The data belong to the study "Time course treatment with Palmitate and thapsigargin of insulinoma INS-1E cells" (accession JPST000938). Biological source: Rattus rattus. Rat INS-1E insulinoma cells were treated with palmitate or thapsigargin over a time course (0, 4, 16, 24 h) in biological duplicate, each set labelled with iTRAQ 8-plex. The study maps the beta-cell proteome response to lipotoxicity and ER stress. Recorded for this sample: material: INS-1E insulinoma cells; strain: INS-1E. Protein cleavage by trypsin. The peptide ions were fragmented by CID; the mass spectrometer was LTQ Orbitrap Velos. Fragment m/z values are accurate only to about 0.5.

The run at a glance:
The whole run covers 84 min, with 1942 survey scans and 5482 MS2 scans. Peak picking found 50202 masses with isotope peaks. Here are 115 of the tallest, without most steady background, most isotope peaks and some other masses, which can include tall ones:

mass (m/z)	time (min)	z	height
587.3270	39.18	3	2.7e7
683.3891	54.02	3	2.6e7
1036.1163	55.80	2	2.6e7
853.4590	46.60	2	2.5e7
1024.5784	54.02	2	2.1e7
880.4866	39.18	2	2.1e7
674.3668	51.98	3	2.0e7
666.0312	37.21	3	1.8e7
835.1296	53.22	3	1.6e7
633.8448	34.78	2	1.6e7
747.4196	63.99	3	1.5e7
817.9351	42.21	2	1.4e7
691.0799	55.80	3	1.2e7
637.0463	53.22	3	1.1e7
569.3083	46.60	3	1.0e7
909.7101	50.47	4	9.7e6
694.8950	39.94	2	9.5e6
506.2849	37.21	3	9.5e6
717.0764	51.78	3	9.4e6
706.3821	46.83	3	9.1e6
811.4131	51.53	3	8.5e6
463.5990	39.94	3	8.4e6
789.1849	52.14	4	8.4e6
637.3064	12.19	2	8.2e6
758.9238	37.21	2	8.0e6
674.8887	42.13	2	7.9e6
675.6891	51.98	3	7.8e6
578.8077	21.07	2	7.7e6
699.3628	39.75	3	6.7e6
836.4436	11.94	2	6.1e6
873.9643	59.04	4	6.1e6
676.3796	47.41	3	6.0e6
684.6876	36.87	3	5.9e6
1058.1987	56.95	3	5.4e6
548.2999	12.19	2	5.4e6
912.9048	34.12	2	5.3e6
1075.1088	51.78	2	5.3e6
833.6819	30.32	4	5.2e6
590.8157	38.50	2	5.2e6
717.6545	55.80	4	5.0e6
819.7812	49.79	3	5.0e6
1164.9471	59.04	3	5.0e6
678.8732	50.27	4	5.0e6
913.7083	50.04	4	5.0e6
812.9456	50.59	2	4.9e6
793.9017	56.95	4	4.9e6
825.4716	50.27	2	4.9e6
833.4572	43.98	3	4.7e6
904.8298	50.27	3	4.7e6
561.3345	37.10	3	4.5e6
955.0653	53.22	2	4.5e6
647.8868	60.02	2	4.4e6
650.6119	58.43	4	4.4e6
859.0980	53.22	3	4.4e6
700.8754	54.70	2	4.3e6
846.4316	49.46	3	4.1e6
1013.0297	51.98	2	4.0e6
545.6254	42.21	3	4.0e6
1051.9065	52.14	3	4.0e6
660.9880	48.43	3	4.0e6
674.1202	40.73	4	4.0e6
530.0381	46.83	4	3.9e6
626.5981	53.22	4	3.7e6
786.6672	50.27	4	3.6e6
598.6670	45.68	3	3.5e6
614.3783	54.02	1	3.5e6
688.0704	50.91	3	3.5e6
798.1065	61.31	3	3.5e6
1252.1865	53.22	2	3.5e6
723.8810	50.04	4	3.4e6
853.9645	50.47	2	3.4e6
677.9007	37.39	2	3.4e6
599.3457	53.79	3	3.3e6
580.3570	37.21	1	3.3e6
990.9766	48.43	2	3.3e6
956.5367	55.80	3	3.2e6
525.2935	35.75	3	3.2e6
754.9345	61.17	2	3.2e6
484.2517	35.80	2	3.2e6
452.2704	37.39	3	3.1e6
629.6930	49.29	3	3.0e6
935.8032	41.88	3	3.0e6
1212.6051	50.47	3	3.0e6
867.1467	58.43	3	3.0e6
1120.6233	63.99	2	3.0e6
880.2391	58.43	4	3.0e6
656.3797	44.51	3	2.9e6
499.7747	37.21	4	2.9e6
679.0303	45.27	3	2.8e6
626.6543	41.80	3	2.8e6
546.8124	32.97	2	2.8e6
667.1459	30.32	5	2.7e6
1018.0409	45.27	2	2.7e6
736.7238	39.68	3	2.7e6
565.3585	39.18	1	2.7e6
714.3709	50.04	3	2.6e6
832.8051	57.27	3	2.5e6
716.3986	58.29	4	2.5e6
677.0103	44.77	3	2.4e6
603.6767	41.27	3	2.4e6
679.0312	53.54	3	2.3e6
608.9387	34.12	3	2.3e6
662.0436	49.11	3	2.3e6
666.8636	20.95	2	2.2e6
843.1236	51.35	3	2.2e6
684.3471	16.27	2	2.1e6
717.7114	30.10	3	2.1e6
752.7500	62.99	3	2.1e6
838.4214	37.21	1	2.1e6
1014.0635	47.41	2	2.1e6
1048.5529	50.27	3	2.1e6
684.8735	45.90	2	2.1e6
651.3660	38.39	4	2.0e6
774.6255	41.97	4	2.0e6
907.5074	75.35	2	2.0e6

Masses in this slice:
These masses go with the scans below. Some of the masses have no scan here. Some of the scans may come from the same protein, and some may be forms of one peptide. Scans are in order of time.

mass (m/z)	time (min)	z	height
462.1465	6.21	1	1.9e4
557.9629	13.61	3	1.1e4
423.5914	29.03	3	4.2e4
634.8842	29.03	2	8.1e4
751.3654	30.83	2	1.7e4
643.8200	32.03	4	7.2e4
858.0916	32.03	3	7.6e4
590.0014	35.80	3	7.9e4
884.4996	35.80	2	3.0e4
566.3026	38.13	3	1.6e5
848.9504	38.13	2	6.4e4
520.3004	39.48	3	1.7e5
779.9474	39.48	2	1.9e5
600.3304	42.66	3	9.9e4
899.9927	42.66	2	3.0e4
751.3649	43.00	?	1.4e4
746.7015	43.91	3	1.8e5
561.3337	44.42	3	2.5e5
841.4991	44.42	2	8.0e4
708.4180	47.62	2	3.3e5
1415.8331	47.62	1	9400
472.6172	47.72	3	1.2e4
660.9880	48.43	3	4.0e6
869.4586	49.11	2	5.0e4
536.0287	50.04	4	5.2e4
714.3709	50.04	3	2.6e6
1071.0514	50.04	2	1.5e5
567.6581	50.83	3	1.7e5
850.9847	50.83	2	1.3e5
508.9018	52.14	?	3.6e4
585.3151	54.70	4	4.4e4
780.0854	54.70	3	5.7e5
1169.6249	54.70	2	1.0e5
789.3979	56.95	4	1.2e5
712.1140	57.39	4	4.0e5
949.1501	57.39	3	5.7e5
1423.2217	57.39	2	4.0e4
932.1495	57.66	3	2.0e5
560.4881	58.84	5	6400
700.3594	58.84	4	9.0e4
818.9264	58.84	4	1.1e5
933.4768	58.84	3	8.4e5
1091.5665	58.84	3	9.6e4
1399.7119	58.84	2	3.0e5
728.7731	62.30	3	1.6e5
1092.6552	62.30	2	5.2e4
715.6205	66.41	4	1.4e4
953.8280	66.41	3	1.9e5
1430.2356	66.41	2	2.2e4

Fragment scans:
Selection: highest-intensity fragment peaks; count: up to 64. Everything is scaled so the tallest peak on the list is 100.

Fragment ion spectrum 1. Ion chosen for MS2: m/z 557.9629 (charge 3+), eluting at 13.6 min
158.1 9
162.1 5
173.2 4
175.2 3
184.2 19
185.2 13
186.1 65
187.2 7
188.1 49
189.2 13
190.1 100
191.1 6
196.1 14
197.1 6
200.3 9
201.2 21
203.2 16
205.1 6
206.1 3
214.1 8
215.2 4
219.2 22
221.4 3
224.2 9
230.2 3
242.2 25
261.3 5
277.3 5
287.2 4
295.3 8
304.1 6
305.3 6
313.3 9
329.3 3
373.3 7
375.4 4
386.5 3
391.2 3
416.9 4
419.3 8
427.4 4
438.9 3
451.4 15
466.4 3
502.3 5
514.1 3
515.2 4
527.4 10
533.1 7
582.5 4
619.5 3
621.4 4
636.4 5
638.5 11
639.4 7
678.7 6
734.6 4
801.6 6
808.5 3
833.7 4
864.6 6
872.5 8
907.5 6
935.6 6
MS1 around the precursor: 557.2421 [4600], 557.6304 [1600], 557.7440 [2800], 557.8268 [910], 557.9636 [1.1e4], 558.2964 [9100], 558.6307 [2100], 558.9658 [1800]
Peak identities: y1 +K(itraq8) at 451.4; y3 +AP at 619.5; y4 +D at 734.6; b1 +(ac)-M(ox) at 190.1; b2 +N at 304.1; b3 +D at 419.3; b6^2 +SK(itraq8)D at 527.4; a1 at 162.1; a3 at 391.2
Suggested sequence: (ac)-M(ox)NDSK(itraq8)DAPK(itraq8) (strong)
Source protein: Thioredoxin reductase 1, cytoplasmic (Txnrd1, O89049, Rattus norvegicus)

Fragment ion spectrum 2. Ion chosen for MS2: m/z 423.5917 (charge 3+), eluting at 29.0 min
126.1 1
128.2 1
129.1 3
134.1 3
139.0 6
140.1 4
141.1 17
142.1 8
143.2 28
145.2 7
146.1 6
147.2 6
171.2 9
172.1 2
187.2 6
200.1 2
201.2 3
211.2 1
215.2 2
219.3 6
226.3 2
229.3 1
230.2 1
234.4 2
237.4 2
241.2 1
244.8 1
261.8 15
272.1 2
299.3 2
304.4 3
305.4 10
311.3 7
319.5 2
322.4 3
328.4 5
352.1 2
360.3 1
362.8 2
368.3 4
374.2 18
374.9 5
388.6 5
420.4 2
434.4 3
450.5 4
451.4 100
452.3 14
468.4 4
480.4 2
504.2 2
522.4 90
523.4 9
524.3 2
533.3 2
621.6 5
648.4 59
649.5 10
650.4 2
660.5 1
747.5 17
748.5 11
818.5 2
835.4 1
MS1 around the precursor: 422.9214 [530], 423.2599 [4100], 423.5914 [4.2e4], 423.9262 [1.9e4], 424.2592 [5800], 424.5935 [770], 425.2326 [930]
Peak identities: y4 at 522.4; y4^2 at 261.8; y5^2 +V at 311.3; b3 +(itraq8)-FPV at 648.4; b4 +V at 747.5; b4^2 at 374.2; y4+i at 523.4; b3+i at 649.5
Suggested sequence: (itraq8)-FPVVFLSR (strong)
Source protein: RCG24220, isoform CRA_a (rCG_24220, A6KAF9, Rattus norvegicus)

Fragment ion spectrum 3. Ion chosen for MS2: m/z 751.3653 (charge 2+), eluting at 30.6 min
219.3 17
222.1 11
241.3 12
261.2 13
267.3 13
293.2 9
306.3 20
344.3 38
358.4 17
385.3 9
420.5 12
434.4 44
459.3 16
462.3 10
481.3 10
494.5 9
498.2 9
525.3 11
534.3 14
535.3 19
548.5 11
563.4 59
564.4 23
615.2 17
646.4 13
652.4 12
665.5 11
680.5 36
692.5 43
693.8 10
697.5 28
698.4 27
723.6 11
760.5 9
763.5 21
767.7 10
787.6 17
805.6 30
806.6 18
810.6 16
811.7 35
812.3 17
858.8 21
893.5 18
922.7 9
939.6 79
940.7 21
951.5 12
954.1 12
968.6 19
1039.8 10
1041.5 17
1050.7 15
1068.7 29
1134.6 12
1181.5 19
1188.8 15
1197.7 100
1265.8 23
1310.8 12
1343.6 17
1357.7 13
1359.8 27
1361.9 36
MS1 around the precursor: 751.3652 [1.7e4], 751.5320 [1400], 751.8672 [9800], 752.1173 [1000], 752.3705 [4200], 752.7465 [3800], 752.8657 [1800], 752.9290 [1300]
Peak identities: y4 at 534.3; y5 +Y at 697.5; y6 +L at 810.6; y7 +E at 939.6; y8 +E at 1068.7; b1 +(itraq8)-E at 434.4; b2 +E at 563.4; b3 +E at 692.5; b4 +L at 805.6; b5 +Y at 968.6; b6 +A at 1039.8; y5-NH3 at 680.5; y8-H2O at 1050.7; b4-H2O at 787.6; b8-NH3 at 1310.8; b2+i at 564.4; b4+i at 806.6; y7+i at 940.7
Suggested sequence: (itraq8)-EEELYAC(cam)QR (very strong)
Source protein: Transmembrane protein 59 (Tmem59, D3ZTP3, Rattus norvegicus)

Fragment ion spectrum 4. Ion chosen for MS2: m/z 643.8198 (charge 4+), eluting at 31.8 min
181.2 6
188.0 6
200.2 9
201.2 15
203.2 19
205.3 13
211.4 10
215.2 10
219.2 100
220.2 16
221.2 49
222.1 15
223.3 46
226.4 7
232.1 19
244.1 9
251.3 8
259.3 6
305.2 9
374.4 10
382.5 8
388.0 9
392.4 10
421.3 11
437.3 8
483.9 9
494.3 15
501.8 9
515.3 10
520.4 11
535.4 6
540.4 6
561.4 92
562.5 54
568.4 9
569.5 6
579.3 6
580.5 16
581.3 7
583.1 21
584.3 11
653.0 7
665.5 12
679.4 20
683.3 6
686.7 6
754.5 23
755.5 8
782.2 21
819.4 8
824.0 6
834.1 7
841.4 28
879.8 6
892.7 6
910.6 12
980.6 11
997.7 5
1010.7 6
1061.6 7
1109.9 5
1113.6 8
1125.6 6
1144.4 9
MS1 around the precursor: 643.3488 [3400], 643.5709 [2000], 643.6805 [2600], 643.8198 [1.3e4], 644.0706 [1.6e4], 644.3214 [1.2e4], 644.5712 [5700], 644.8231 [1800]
Peak identities: y3 +M(ox)VR at 421.3; y3^2 at 211.4; y4 +F at 568.4; y6 +EG at 754.5; y7 +S at 841.4; y11^2 at 782.2; b1 +(itraq8)-S at 392.4; b3 +TS at 580.5; b4 +V at 679.4; b8 at 1125.6; b3+i at 581.3; y6+i at 755.5
Suggested sequence: (itraq8)-STSVDDTDK(itraq8)SSSEGFM(ox)VR (very strong)
Source protein: Cordon-bleu WH2 repeat protein-like 1 (Cobll1, A0ABK0LX00, Rattus norvegicus)

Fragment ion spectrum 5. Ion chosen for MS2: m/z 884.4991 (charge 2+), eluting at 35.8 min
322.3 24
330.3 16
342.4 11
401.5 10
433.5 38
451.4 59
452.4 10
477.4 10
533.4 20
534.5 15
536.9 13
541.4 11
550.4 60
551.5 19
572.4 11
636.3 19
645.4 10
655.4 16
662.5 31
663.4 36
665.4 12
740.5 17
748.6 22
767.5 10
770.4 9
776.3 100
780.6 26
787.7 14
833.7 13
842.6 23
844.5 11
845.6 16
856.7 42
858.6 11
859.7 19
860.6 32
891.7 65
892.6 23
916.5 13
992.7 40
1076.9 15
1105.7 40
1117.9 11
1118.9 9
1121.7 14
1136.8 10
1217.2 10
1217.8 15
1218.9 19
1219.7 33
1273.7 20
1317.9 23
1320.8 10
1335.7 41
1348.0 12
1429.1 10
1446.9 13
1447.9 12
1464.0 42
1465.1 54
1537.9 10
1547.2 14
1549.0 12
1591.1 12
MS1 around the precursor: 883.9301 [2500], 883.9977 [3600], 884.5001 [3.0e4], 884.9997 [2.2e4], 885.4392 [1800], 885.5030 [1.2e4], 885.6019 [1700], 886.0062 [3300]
Peak identities: y1 +K(itraq8) at 451.4; y2 +V at 550.4; y3 +D at 665.4; y5 +PE at 891.7; y6 +T at 992.7; y7 +L at 1105.7; y9 +TE at 1335.7; b3 +(itraq8)-QTE at 663.4; b4 +L at 776.3; y2-NH3 at 533.4; y8-NH3 at 1217.8; b3-H2O at 645.4; b5-H2O at 859.7; a4 at 748.6; b1 or y1-H2O at 433.5; b9 or y9-H2O at 1317.9; y1+i at 452.4; y2+i at 551.5; y5+i at 892.6
Suggested sequence: (itraq8)-QTELTPEDVK(itraq8) (very strong)
Source protein: MMR_HSR1 domain containing protein RGD1359460, isoform CRA_a (Noa1, A6JCV1, Rattus norvegicus)

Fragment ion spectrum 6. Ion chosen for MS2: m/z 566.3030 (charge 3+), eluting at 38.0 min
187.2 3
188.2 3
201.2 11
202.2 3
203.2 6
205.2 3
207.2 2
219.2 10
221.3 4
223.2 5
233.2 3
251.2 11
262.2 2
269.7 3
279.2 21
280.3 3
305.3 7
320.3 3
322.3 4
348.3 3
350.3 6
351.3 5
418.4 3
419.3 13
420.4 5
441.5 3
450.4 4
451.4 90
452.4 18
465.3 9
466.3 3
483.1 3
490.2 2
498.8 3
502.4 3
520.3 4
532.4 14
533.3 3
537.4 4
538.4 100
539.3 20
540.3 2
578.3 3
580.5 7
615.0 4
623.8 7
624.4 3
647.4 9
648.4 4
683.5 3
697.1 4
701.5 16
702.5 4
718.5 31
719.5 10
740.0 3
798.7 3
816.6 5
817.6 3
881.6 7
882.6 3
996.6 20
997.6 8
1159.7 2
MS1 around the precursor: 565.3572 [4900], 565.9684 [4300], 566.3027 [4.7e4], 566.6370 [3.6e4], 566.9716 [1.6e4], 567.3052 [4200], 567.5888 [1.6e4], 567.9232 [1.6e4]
Peak identities: y1 +K(itraq8) at 451.4; y2 +S at 538.4; y3 +Y at 701.5; y4 +D at 816.6; b1 +(itraq8)-N at 419.3; b2 +L at 532.4; b3 +D at 647.4; b4 +A at 718.5; b5 +Y at 881.6; b5^2 at 441.5; b6 +D at 996.6; b6^2 at 498.8; b7 +Y at 1159.7; b7^2 at 580.5; y3-H2O at 683.5; y1+i at 452.4; b2+i at 533.3; y2+i at 539.3; b3+i at 648.4; y3+i at 702.5; b4+i at 719.5; y4+i at 817.6; b5+i at 882.6; b6+i at 997.6
Suggested sequence: (itraq8)-NLDAYDYSK(itraq8) (very strong)
Source protein: tRNA endonuclease ANKZF1 (Ankzf1, Q66H85, Rattus norvegicus)

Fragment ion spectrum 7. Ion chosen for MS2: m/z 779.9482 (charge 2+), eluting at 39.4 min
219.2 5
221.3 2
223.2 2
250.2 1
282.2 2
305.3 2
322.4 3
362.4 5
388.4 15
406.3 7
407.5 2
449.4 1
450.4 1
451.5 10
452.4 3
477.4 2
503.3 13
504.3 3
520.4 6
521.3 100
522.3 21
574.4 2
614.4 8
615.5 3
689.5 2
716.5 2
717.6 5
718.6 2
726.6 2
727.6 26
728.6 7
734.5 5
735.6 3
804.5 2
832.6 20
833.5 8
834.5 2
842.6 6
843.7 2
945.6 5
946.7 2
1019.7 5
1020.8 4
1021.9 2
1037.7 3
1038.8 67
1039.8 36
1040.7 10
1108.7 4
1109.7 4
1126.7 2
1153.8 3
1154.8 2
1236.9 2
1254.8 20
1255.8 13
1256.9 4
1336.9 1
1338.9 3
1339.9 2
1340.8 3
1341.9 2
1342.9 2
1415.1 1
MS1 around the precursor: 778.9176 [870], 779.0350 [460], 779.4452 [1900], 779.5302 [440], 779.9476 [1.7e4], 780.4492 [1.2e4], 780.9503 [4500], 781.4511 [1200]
Peak identities: y1 +K(itraq8) at 451.5; y2 +Y at 614.4; y3 +I at 727.6; y4 +D at 842.6; y6 +PV at 1038.8; y7 +D at 1153.8; b1 +(itraq8)-T at 406.3; b2 +D at 521.3; b4 +PV at 717.6; b5 +D at 832.6; b6 +I at 945.6; b7 +Y at 1108.7; b2-H2O at 503.3; b1+i at 407.5; y1+i at 452.4; b2+i at 522.3; y2+i at 615.5; b4+i at 718.6; y3+i at 728.6; b5+i at 833.5; y4+i at 843.7; b6+i at 946.7; y6+i at 1039.8; y7+i at 1154.8
Suggested sequence: (itraq8)-TDPVDIYK(itraq8) (very strong)
Source protein: IQ motif containing GTPase activating protein 1 (Iqgap1, A0A8I6AJK7, Rattus norvegicus)

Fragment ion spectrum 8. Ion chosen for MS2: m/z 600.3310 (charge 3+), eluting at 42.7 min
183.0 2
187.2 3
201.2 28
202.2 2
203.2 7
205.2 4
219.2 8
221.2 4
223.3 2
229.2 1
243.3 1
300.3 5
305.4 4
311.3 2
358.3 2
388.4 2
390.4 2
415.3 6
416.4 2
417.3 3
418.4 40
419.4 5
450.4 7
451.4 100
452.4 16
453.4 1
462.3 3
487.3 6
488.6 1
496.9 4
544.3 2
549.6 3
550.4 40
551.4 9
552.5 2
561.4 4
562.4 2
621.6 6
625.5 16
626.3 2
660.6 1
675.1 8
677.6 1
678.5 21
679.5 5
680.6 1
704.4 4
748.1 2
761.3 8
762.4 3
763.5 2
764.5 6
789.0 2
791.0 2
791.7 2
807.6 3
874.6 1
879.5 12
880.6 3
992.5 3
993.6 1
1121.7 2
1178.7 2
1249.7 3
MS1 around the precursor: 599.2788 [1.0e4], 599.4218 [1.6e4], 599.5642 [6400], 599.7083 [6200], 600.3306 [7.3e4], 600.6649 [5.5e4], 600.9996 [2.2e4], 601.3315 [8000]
Peak identities: y1 +K(itraq8) at 451.4; y2 +V at 550.4; y3 +A at 621.6; y3^2 at 311.3; y4 +G at 678.5; y5 +E at 807.6; b1 +(itraq8)-I at 418.4; b4 +C(cam)GE at 764.5; b5 +D at 879.5; b6 +L at 992.5; b6^2 at 496.9; b7 +E at 1121.7; b8 +G at 1178.7; b9 +A at 1249.7; b9^2 at 625.5; b10^2 +V at 675.1; a1 at 390.4; b1+i at 419.4; y1+i at 452.4; y2+i at 551.4; y4+i at 679.5; b5+i at 880.6; b6+i at 993.6
Suggested sequence: (itraq8)-IC(cam)GEDLEGAVK(itraq8) (very strong)
Source protein: Endosome/lysosome-associated apoptosis and autophagy regulator 1 (Elapor1, B2RYC5, Rattus norvegicus)

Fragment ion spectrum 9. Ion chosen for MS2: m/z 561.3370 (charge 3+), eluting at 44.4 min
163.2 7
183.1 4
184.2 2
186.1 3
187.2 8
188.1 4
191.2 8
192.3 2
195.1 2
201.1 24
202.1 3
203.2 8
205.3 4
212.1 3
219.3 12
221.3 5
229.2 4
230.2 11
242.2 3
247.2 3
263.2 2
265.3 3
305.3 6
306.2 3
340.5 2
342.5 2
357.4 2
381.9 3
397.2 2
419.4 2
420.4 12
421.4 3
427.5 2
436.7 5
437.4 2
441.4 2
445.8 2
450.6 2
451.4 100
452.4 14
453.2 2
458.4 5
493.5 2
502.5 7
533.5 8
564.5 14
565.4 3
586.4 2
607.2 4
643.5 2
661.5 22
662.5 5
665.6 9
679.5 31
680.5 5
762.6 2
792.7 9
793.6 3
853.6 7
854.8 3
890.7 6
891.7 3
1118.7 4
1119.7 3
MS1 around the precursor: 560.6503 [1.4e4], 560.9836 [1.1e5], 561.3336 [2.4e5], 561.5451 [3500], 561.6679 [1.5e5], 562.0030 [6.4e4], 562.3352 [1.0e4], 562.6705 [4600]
Peak identities: y1 +K(itraq8) at 451.4; y2 +L at 564.5; y3 +D at 679.5; y4 +L at 792.7; b1 +(itraq8)-D at 420.4; b2 +L at 533.5; b3 +Q at 661.5; b4^2 +T at 381.9; b5 +Q at 890.7; b7 +LD at 1118.7; b1+i at 421.4; y1+i at 452.4; y2+i at 565.4; y3+i at 680.5; y4+i at 793.6; b5+i at 891.7; b7+i at 1119.7
Suggested sequence: (itraq8)-DLQTQLDLK(itraq8) (very strong)
Source protein: Golgin subfamily A member 4 (Golga4, Q5U4E6, Rattus norvegicus)

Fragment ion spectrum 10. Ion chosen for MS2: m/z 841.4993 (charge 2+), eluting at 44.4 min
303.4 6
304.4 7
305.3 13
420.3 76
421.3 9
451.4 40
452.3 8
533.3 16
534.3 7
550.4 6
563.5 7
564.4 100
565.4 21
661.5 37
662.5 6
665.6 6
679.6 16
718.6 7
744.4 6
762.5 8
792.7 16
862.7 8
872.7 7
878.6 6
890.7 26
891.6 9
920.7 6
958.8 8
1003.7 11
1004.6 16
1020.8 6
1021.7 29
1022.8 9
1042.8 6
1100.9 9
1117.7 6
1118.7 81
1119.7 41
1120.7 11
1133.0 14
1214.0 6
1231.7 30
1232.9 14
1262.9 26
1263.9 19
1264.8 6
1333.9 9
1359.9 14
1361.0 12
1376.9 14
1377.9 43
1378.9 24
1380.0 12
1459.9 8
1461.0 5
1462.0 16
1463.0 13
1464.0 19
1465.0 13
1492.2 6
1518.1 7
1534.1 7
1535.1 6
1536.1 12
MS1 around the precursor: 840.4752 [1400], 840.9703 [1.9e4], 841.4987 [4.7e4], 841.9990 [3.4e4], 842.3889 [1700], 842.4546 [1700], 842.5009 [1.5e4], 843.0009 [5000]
Same neutral mass as scan 9, in a different charge state and at about the same time. Recurring here: scan 9's b2, b3, b5, b7, y1, y2, y3 and y4.
Peak identities: y1 +K(itraq8) at 451.4; y2 +L at 564.4; y3 +D at 679.6; y4 +L at 792.7; y5 +Q at 920.7; y6 +T at 1021.7; y8 +LQ at 1262.9; b1 +(itraq8)-D at 420.3; b2 +L at 533.3; b3 +Q at 661.5; b4 +T at 762.5; b5 +Q at 890.7; b7 +LD at 1118.7; b8 +L at 1231.7; y6-NH3 at 1004.6; b4-H2O at 744.4; b5-H2O at 872.7; a5 at 862.7; b6 or y6-H2O at 1003.7; b1+i at 421.3; y1+i at 452.3; b2+i at 534.3; y2+i at 565.4; b5+i at 891.6; y6+i at 1022.8; b7+i at 1119.7; b8+i at 1232.9; y8+i at 1263.9
Suggested sequence: (itraq8)-DLQTQLDLK(itraq8) (very strong)
Source protein: Golgin subfamily A member 4 (Golga4, Q5U4E6, Rattus norvegicus)

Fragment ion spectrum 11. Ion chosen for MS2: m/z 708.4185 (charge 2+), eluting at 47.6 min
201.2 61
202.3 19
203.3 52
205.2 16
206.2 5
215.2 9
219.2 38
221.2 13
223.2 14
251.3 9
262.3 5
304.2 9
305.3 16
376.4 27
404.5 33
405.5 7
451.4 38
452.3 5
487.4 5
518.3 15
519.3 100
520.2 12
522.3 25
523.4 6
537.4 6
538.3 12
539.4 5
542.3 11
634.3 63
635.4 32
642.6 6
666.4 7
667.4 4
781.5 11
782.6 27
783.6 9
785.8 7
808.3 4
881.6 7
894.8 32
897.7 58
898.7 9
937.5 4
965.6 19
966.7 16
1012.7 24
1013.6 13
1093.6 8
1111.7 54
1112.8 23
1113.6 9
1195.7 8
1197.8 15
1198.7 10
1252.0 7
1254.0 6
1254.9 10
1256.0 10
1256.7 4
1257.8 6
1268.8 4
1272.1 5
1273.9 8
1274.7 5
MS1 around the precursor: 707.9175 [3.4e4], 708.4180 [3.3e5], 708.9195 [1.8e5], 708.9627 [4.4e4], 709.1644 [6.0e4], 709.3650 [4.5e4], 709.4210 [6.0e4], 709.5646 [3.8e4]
Peak identities: y1 +K(itraq8) at 451.4; y2 +A at 522.3; y4 +FL at 782.6; y5 +D at 897.7; y6 +D at 1012.7; b1 +(itraq8)-V at 404.5; b2 +D at 519.3; b3 +D at 634.3; b4 +F at 781.5; b5 +L at 894.8; b6 +A at 965.6; a1 at 376.4; b1+i at 405.5; y1+i at 452.3; b2+i at 520.2; y2+i at 523.4; y4+i at 783.6; y5+i at 898.7; y6+i at 1013.6
Suggested sequence: (itraq8)-VDDFLAK(itraq8) (very strong)
Source protein: 6-phosphogluconate dehydrogenase, decarboxylating (Pgd, P85968, Rattus norvegicus)

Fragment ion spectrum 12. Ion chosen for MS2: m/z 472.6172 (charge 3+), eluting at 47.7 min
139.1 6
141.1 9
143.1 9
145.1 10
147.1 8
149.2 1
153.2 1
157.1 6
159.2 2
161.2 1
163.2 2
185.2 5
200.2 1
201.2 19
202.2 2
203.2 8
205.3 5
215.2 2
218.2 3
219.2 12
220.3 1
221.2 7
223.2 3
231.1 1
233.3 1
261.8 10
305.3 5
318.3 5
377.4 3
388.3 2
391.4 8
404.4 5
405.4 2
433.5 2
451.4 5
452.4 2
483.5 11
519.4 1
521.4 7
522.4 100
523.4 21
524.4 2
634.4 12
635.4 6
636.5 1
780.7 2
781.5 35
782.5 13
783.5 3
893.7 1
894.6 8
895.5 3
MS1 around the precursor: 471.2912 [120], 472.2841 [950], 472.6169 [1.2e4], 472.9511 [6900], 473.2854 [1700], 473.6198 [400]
Same neutral mass as scan 11, in a different charge state and at about the same time. Shared peaks include that scan's b1, b2, b3, b4, b5, y1 and y2.
Peak identities: y1 +K(itraq8) at 451.4; y2 +A at 522.4; y2^2 at 261.8; y3^2 +L at 318.3; b1 +(itraq8)-V at 404.4; b2 +D at 519.4; b3 +D at 634.4; b4 +F at 781.5; b4^2 at 391.4; b5 +L at 894.6; b6^2 +A at 483.5; y1+i at 452.4; y2+i at 523.4; b5+i at 895.5
Suggested sequence: (itraq8)-VDDFLAK(itraq8) (very strong)
Source protein: 6-phosphogluconate dehydrogenase, decarboxylating (Pgd, P85968, Rattus norvegicus)

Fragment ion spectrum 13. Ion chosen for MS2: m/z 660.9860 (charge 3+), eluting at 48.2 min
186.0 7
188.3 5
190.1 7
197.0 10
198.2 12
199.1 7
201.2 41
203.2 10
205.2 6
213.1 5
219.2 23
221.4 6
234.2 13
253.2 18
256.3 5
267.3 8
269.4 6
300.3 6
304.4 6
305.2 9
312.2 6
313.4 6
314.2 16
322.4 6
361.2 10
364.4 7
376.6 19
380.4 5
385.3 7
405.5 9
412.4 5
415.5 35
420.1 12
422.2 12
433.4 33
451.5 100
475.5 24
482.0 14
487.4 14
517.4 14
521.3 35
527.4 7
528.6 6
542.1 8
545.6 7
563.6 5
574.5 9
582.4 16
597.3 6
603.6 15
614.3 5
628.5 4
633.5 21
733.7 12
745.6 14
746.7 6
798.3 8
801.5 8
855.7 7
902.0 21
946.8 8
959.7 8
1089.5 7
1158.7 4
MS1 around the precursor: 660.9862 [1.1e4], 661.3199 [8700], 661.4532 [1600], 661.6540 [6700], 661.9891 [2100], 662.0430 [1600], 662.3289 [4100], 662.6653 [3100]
Peak identities: none made
Suggested sequence: no reliable match

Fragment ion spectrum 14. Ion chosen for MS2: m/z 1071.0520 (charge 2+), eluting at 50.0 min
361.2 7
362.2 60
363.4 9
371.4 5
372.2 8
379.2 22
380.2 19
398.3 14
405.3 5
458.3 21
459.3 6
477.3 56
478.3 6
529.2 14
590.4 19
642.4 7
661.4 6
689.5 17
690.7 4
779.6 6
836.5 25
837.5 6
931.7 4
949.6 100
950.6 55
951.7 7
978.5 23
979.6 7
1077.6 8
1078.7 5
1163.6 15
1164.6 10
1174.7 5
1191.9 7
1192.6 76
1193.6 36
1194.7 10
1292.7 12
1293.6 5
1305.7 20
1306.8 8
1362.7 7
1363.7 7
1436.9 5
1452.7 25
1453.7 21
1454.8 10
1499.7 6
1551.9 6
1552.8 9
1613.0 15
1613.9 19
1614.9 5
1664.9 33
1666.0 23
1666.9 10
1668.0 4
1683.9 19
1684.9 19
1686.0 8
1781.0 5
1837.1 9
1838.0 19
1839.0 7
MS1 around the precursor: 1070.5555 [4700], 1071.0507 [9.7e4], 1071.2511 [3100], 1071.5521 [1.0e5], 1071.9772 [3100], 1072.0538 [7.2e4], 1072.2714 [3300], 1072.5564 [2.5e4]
Peak identities: y3 +EGR at 361.2; y4 +P at 458.3; y5 +A at 529.2; y6 +L at 642.4; y7 +H at 779.6; y8 +G at 836.5; y9 +L at 949.6; y11 +VD at 1163.6; y12 +E at 1292.7; y13 +C(cam) at 1452.7; y14 +V at 1551.9; y15 +L at 1664.9; b1 +(itraq8)-G at 362.2; b2 +D at 477.3; b3 +L at 590.4; b4 +V at 689.5; b6 +C(cam)E at 978.5; b7 +V at 1077.6; b8 +D at 1192.6; b9 +L at 1305.7; b10 +G at 1362.7; b11 +H at 1499.7; b12 +L at 1613.0; b13 +A at 1683.9; b14 +P at 1781.0; y9-H2O at 931.7; b8-H2O at 1174.7; a4 at 661.4; b1+i at 363.4; b2+i at 478.3; y8+i at 837.5; y9+i at 950.6; b6+i at 979.6; b7+i at 1078.7; y11+i at 1164.6; b8+i at 1193.6; y12+i at 1293.6; b9+i at 1306.8; b10+i at 1363.7; y13+i at 1453.7; b12+i at 1613.9; y15+i at 1666.0; b13+i at 1684.9
Suggested sequence: (itraq8)-GDLVC(cam)EVDLGHLAPEGR (very strong)
Source protein: 15-oxoprostaglandin 13-reductase (Ptgr3, D4A264, Rattus norvegicus)

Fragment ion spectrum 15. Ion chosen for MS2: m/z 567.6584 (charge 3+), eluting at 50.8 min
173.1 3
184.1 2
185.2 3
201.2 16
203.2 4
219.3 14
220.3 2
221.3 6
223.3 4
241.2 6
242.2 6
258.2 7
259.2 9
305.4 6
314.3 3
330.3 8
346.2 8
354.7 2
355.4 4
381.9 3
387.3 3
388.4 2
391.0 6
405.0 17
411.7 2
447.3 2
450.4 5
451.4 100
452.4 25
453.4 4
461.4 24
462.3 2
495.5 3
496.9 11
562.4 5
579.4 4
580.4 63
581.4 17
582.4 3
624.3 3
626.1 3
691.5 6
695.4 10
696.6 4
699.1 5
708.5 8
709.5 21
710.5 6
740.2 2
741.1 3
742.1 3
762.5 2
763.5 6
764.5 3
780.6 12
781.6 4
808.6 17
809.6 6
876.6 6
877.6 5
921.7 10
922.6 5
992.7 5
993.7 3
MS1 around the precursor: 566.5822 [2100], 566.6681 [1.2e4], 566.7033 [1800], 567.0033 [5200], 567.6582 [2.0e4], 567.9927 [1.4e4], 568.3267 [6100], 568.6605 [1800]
Peak identities: y1 +K(itraq8) at 451.4; y2 +E at 580.4; y3 +E at 709.5; y4 +A at 780.6; y4^2 at 391.0; y5^2 +L at 447.3; b3 +(itraq8)-FDQ at 695.4; b4 +L at 808.6; b4^2 at 405.0; b5 +L at 921.7; b5^2 at 461.4; b6 +A at 992.7; b6^2 at 496.9; y2-H2O at 562.4; y3-H2O at 691.5; y4-H2O at 762.5; y2+i at 581.4; b3+i at 696.6; y3+i at 710.5; y4+i at 781.6; b4+i at 809.6; b5+i at 922.6; b6+i at 993.7
Suggested sequence: (itraq8)-FDQLLAEEK(itraq8) (very strong)
Source protein: Myosin-9 (Myh9, Q62812, Rattus norvegicus) (or a close relative)

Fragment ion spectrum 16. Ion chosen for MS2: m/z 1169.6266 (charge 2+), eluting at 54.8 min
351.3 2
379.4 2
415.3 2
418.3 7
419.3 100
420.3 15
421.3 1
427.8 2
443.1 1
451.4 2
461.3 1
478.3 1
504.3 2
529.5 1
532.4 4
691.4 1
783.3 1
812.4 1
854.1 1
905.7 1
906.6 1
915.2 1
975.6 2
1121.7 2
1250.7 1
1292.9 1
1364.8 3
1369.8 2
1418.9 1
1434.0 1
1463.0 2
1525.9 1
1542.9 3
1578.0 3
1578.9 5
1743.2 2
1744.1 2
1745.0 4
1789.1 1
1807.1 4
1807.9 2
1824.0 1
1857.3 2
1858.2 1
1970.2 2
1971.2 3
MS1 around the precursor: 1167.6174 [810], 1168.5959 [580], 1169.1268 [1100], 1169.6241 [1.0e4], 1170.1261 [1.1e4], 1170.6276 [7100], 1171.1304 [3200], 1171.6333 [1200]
Peak identities: y1 +K(itraq8) at 451.4; y12 at 1807.1; b1 +(itraq8)-N at 419.3; b2 +L at 532.4; b5 +PIY at 905.7; b7 +SE at 1121.7; b11 at 1578.0; y10-H2O at 1578.9; b1+i at 420.3
Suggested sequence: (itraq8)-NLPIYSEEIVDM(ox)YK(itraq8) (very strong)
Source protein: Myosin-9 (Myh9, Q62812, Rattus norvegicus)

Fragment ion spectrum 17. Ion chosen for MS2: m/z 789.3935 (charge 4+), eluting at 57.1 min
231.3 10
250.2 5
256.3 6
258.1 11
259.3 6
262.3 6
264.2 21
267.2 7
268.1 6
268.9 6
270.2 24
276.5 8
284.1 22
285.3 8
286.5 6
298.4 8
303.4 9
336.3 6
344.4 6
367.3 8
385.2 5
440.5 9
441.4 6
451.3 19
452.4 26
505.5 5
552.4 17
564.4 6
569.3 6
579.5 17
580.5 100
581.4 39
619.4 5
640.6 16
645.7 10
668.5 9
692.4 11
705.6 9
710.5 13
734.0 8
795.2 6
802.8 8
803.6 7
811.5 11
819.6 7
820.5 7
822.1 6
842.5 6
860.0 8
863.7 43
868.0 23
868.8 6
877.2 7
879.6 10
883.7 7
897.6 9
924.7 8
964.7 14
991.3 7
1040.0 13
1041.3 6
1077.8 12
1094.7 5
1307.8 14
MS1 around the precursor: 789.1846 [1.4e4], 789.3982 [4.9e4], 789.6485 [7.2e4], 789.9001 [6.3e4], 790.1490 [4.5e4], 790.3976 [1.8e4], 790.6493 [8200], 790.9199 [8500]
Peak identities: none made
Suggested sequence: unidentified

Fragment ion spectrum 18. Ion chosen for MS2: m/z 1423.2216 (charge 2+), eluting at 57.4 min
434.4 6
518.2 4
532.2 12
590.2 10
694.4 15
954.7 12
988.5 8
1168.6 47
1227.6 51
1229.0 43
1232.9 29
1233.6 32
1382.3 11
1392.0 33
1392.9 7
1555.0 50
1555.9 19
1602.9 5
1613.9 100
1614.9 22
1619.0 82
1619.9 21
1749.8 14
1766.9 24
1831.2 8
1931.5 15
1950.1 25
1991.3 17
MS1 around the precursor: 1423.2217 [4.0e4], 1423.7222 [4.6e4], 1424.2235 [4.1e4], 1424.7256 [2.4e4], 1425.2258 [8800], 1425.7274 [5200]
Peak identities: y10 at 1232.9; y14 at 1619.0; y16 +PD at 1831.2; b2 +(itraq8)-ER at 590.2; b8 at 1227.6; b12 at 1613.9; b15 +YIT at 1991.3; b12+i at 1614.9; y14+i at 1619.9
Suggested sequence: (itraq8)-ERQPTVPDSLADYITAAYVEM(ox)R (strong)
Source protein: DNA replication licensing factor MCM7 (Mcm7, A6KSS8, Rattus norvegicus)

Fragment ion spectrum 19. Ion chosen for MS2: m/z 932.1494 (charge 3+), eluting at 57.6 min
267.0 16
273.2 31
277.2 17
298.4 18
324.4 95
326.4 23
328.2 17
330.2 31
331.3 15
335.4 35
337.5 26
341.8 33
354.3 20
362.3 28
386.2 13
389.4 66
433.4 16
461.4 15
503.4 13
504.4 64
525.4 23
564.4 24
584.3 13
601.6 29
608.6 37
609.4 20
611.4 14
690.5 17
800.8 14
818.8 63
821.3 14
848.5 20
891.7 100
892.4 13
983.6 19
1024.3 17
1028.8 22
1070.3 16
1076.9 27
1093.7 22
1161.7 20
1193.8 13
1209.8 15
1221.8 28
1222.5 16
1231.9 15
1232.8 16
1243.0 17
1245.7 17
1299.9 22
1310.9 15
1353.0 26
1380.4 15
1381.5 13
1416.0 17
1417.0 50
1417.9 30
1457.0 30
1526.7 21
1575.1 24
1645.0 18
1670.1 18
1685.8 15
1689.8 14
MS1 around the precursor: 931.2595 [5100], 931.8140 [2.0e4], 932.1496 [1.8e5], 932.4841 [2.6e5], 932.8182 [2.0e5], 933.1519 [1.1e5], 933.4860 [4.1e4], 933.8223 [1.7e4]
Peak identities: y3 +VDR at 389.4; y4 +D at 504.4; y6 +AD at 690.5; y10 at 1221.8; y10^2 at 611.4; y12 +PP at 1416.0; b1 +(itraq8)-G at 362.3; b2 +V at 461.4; b3 +F at 608.6; b5 +PL at 818.8; b20^2 at 1310.9; b7-H2O at 1076.9; b8-H2O at 1232.8; a2 at 433.4; b3+i at 609.4
Suggested sequence: (itraq8)-GVFPLLYREPPEAIW(diox)ADDVDR (moderate)
Source protein: Pyruvate kinase PKLR (Pklr, P12928, Rattus norvegicus), if the peptide is right

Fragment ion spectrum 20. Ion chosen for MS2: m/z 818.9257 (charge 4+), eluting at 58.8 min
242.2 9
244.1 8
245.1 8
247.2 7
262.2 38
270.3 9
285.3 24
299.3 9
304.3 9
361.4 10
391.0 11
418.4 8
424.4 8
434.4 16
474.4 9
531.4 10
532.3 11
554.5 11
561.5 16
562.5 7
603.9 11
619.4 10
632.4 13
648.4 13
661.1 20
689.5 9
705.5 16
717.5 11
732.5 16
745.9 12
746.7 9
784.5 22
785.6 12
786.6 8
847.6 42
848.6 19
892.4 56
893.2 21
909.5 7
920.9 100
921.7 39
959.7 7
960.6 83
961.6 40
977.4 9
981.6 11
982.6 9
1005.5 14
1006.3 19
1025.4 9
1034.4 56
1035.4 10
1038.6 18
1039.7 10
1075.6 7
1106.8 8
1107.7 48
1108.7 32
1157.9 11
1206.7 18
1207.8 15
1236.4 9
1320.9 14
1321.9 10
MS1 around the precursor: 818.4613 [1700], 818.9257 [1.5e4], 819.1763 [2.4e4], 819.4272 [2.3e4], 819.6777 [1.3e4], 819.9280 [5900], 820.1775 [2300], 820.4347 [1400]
Peak identities: y2 +SR at 262.2; y3 +V at 361.4; y4 +L at 474.4; y5 +S at 561.5; y6 +S at 648.4; y7 +G at 705.5; y17^2 at 892.4; y18^2 +G at 920.9; y19^2 +I at 977.4; y21^2 +GG at 1034.4; b1 +(itraq8)-E at 434.4; b4 +AGG at 619.4; b5 +I at 732.5; b6 +D at 847.6; b6^2 at 424.4; b7 +L at 960.6; b8 +F at 1107.7; b9 +V at 1206.7; b11 +GG at 1320.9; b22^2 at 1236.4; y8-H2O at 784.5; y12^2 or b10^2 at 632.4; y20^2 or b18^2 at 1005.5; y8-H2O+i at 785.6; b6+i at 848.6; b7+i at 961.6; b8+i at 1108.7; b9+i at 1207.8; b11+i at 1321.9
Suggested sequence: (itraq8)-EAGGIDLFVGGIGPDGHIAFNEPGSSLVSR (very strong)
Source protein: Glucosamine-6-phosphate isomerase (Gnpda2, F7FL82, Rattus norvegicus)

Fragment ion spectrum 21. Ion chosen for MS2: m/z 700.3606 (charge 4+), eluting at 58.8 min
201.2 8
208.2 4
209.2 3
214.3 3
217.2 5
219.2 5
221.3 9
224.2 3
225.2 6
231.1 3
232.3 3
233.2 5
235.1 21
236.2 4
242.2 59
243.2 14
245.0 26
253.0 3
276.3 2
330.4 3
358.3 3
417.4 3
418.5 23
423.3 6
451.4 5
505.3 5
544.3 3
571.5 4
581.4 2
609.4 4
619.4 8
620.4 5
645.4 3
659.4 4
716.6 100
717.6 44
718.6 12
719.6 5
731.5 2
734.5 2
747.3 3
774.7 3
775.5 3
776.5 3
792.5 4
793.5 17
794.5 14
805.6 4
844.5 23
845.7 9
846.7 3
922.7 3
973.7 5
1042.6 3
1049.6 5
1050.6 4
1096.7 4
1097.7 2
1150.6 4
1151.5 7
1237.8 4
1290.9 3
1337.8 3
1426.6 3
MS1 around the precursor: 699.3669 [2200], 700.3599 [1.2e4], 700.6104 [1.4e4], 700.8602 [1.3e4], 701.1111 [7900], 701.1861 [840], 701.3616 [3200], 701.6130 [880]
Peak identities: y3 +TFR at 423.3; y6 +PPV at 716.6; y7 +Q at 844.5; b1 +(itraq8)-L at 418.5; b4 +SC(cam)Q at 793.5; b7 +PM(ox)L at 1150.6; b8 +S at 1237.8; b4-NH3 at 776.5; y6+i at 717.6; y7+i at 845.7
Suggested sequence: (itraq8)-LSC(cam)QPM(ox)LSVDDFQLQPPVTFR (very strong)
Source protein: Nucleoplasmin-3 (Npm3, D3ZYK9, Rattus norvegicus)

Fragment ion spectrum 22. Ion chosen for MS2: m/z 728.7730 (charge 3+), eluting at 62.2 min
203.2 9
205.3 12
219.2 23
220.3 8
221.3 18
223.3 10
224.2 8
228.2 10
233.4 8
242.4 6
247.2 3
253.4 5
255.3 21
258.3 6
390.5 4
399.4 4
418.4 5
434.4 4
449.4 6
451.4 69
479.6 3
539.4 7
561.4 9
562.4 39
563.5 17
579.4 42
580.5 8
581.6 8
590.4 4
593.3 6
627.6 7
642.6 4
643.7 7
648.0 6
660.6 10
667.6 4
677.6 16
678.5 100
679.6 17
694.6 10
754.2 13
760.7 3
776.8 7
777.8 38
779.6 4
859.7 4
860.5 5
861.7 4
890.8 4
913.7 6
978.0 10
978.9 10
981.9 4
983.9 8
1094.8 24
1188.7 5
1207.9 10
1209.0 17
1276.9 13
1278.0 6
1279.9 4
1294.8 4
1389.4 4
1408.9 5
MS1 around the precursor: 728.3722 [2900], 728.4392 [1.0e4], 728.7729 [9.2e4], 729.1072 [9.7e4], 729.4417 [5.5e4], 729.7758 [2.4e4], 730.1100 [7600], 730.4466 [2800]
Peak identities: y1 +K(itraq8) at 451.4; y2 +Q at 579.4; y3 +V at 678.5; y4 +V at 777.8; y5 +L at 890.8; y6 +S at 978.0; b1 +(itraq8)-I at 418.4; b2 +Y at 581.6; b3 +I at 694.6; b7 at 1094.8; b8 +I at 1207.9; b9 +S at 1294.8; b9^2 at 648.0; b11^2 +LV at 754.2; y1-NH3 at 434.4; y2-H2O at 561.4; y2-NH3 at 562.4; y3-H2O at 660.6; y4-NH3 at 760.7; b9-H2O at 1276.9; a1 at 390.5; y2+i at 580.5; y3+i at 679.6; b9-H2O+i at 1278.0
Suggested sequence: (itraq8)-IYIDDGLISLVVQK(itraq8) (very strong)
Source protein: Pyruvate kinase PKLR (Pklr, P12928, Rattus norvegicus)

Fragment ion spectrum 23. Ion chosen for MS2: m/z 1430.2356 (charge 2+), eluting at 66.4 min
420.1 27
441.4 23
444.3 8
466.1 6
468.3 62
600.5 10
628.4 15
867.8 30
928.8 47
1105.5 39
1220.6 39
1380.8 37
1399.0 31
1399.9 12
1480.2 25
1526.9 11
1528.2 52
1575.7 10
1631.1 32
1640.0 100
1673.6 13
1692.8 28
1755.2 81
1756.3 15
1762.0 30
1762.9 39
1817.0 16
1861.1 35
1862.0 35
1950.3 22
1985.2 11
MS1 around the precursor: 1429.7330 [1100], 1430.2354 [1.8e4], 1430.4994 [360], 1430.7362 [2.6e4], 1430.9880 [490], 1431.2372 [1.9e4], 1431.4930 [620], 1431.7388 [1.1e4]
Peak identities: y9 at 928.8; y15 at 1399.0; y16 +Q at 1526.9; y17 +I at 1640.0; y18 +D at 1755.2; b1 +(itraq8)-Y at 468.3; b2 +C(cam) at 628.4; b6 at 1105.5; b7 +D at 1220.6; b13 at 1762.0; b14 +V at 1861.1; a2 at 600.5; y15+i at 1399.9; y18+i at 1756.3; b13+i at 1762.9; b14+i at 1862.0
Suggested sequence: (itraq8)-YC(cam)TFNDDIQGTAAVALSGLLAAQR (strong)
Source protein: Malic enzyme (Me2, A0A0G2K502, Rattus norvegicus)

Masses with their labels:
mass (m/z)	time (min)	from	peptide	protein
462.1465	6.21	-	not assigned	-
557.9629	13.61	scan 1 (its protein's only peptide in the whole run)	(ac)-M(ox)NDSK(itraq8)DAPK(itraq8)	Txnrd1 (rests on one peptide)
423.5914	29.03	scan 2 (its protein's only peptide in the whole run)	(itraq8)-FPVVFLSR	RCG24220, isoform CRA_a (A6KAF9) (rests on one peptide)
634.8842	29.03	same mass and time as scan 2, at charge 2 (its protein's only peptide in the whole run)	(itraq8)-FPVVFLSR	RCG24220, isoform CRA_a (A6KAF9) (rests on one peptide)
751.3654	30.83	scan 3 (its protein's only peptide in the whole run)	(itraq8)-EEELYAC(cam)QR	Tmem59 (rests on one peptide)
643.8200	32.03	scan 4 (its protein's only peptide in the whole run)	(itraq8)-STSVDDTDK(itraq8)SSSEGFM(ox)VR	Cobll1 (rests on one peptide)
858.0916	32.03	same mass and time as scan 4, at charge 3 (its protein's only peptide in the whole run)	(itraq8)-STSVDDTDK(itraq8)SSSEGFM(ox)VR	Cobll1 (rests on one peptide)
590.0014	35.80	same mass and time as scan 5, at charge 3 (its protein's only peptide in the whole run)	(itraq8)-QTELTPEDVK(itraq8)	Noa1 (rests on one peptide)
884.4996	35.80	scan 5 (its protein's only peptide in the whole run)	(itraq8)-QTELTPEDVK(itraq8)	Noa1 (rests on one peptide)
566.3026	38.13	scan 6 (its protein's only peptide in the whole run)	(itraq8)-NLDAYDYSK(itraq8)	Ankzf1 (rests on one peptide)
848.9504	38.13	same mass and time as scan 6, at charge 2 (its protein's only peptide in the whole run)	(itraq8)-NLDAYDYSK(itraq8)	Ankzf1 (rests on one peptide)
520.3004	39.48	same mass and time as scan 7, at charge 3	(itraq8)-TDPVDIYK(itraq8)	Iqgap1
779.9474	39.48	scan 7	(itraq8)-TDPVDIYK(itraq8)	Iqgap1
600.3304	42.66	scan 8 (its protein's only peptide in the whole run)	(itraq8)-IC(cam)GEDLEGAVK(itraq8)	Elapor1 (rests on one peptide)
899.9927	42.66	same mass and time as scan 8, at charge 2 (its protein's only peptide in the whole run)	(itraq8)-IC(cam)GEDLEGAVK(itraq8)	Elapor1 (rests on one peptide)
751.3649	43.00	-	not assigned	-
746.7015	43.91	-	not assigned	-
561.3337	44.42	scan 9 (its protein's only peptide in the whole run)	(itraq8)-DLQTQLDLK(itraq8)	Golga4 (rests on one peptide)
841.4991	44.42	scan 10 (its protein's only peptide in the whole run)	(itraq8)-DLQTQLDLK(itraq8)	Golga4 (rests on one peptide)
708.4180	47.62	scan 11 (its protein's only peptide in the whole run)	(itraq8)-VDDFLAK(itraq8)	Pgd (rests on one peptide)
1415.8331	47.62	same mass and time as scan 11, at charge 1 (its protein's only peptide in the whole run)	(itraq8)-VDDFLAK(itraq8)	Pgd (rests on one peptide)
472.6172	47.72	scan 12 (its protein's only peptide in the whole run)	(itraq8)-VDDFLAK(itraq8)	Pgd (rests on one peptide)
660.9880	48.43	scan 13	not assigned	-
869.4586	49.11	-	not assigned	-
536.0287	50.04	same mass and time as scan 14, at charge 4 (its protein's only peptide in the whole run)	(itraq8)-GDLVC(cam)EVDLGHLAPEGR	Ptgr3 (rests on one peptide)
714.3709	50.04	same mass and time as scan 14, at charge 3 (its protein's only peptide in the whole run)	(itraq8)-GDLVC(cam)EVDLGHLAPEGR	Ptgr3 (rests on one peptide)
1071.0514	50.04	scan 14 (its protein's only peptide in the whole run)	(itraq8)-GDLVC(cam)EVDLGHLAPEGR	Ptgr3 (rests on one peptide)
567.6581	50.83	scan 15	(itraq8)-FDQLLAEEK(itraq8)	Myh9 (or a close relative)
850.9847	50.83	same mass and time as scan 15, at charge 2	(itraq8)-FDQLLAEEK(itraq8)	Myh9 (or a close relative)
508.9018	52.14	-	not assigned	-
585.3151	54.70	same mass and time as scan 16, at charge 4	(itraq8)-NLPIYSEEIVDM(ox)YK(itraq8)	Myh9
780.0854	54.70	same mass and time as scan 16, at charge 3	(itraq8)-NLPIYSEEIVDM(ox)YK(itraq8)	Myh9
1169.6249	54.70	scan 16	(itraq8)-NLPIYSEEIVDM(ox)YK(itraq8)	Myh9
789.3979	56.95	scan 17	not assigned	-
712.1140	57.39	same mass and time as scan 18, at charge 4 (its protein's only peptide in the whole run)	(itraq8)-ERQPTVPDSLADYITAAYVEM(ox)R	Mcm7 (rests on one peptide)
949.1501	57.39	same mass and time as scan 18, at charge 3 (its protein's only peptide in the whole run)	(itraq8)-ERQPTVPDSLADYITAAYVEM(ox)R	Mcm7 (rests on one peptide)
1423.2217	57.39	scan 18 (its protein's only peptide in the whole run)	(itraq8)-ERQPTVPDSLADYITAAYVEM(ox)R	Mcm7 (rests on one peptide)
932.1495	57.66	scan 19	(itraq8)-GVFPLLYREPPEAIW(diox)ADDVDR (uncertain)	Pklr, if the peptide is right
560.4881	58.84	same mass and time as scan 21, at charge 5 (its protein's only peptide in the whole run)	(itraq8)-LSC(cam)QPM(ox)LSVDDFQLQPPVTFR	Npm3 (rests on one peptide)
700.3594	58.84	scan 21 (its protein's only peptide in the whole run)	(itraq8)-LSC(cam)QPM(ox)LSVDDFQLQPPVTFR	Npm3 (rests on one peptide)
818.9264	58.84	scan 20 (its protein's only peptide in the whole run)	(itraq8)-EAGGIDLFVGGIGPDGHIAFNEPGSSLVSR	Gnpda2 (rests on one peptide)
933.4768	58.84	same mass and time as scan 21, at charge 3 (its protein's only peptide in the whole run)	(itraq8)-LSC(cam)QPM(ox)LSVDDFQLQPPVTFR	Npm3 (rests on one peptide)
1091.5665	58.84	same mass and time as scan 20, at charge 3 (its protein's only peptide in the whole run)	(itraq8)-EAGGIDLFVGGIGPDGHIAFNEPGSSLVSR	Gnpda2 (rests on one peptide)
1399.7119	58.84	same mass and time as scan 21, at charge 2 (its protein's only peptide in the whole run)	(itraq8)-LSC(cam)QPM(ox)LSVDDFQLQPPVTFR	Npm3 (rests on one peptide)
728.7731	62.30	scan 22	(itraq8)-IYIDDGLISLVVQK(itraq8)	Pklr
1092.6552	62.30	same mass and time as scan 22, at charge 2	(itraq8)-IYIDDGLISLVVQK(itraq8)	Pklr
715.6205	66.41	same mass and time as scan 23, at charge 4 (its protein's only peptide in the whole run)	(itraq8)-YC(cam)TFNDDIQGTAAVALSGLLAAQR	Me2 (rests on one peptide)
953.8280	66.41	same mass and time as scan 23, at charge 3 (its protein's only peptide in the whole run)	(itraq8)-YC(cam)TFNDDIQGTAAVALSGLLAAQR	Me2 (rests on one peptide)
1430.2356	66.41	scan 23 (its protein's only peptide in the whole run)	(itraq8)-YC(cam)TFNDDIQGTAAVALSGLLAAQR	Me2 (rests on one peptide)

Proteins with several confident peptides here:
- Scans 15 and 16: 2 peptides of Myosin-9 (Myh9, Q62812, Rattus norvegicus). These scans cover residues 126-139 and 1447-1455 of its 1961 residues. 1 of the peptides could also come from a close relative.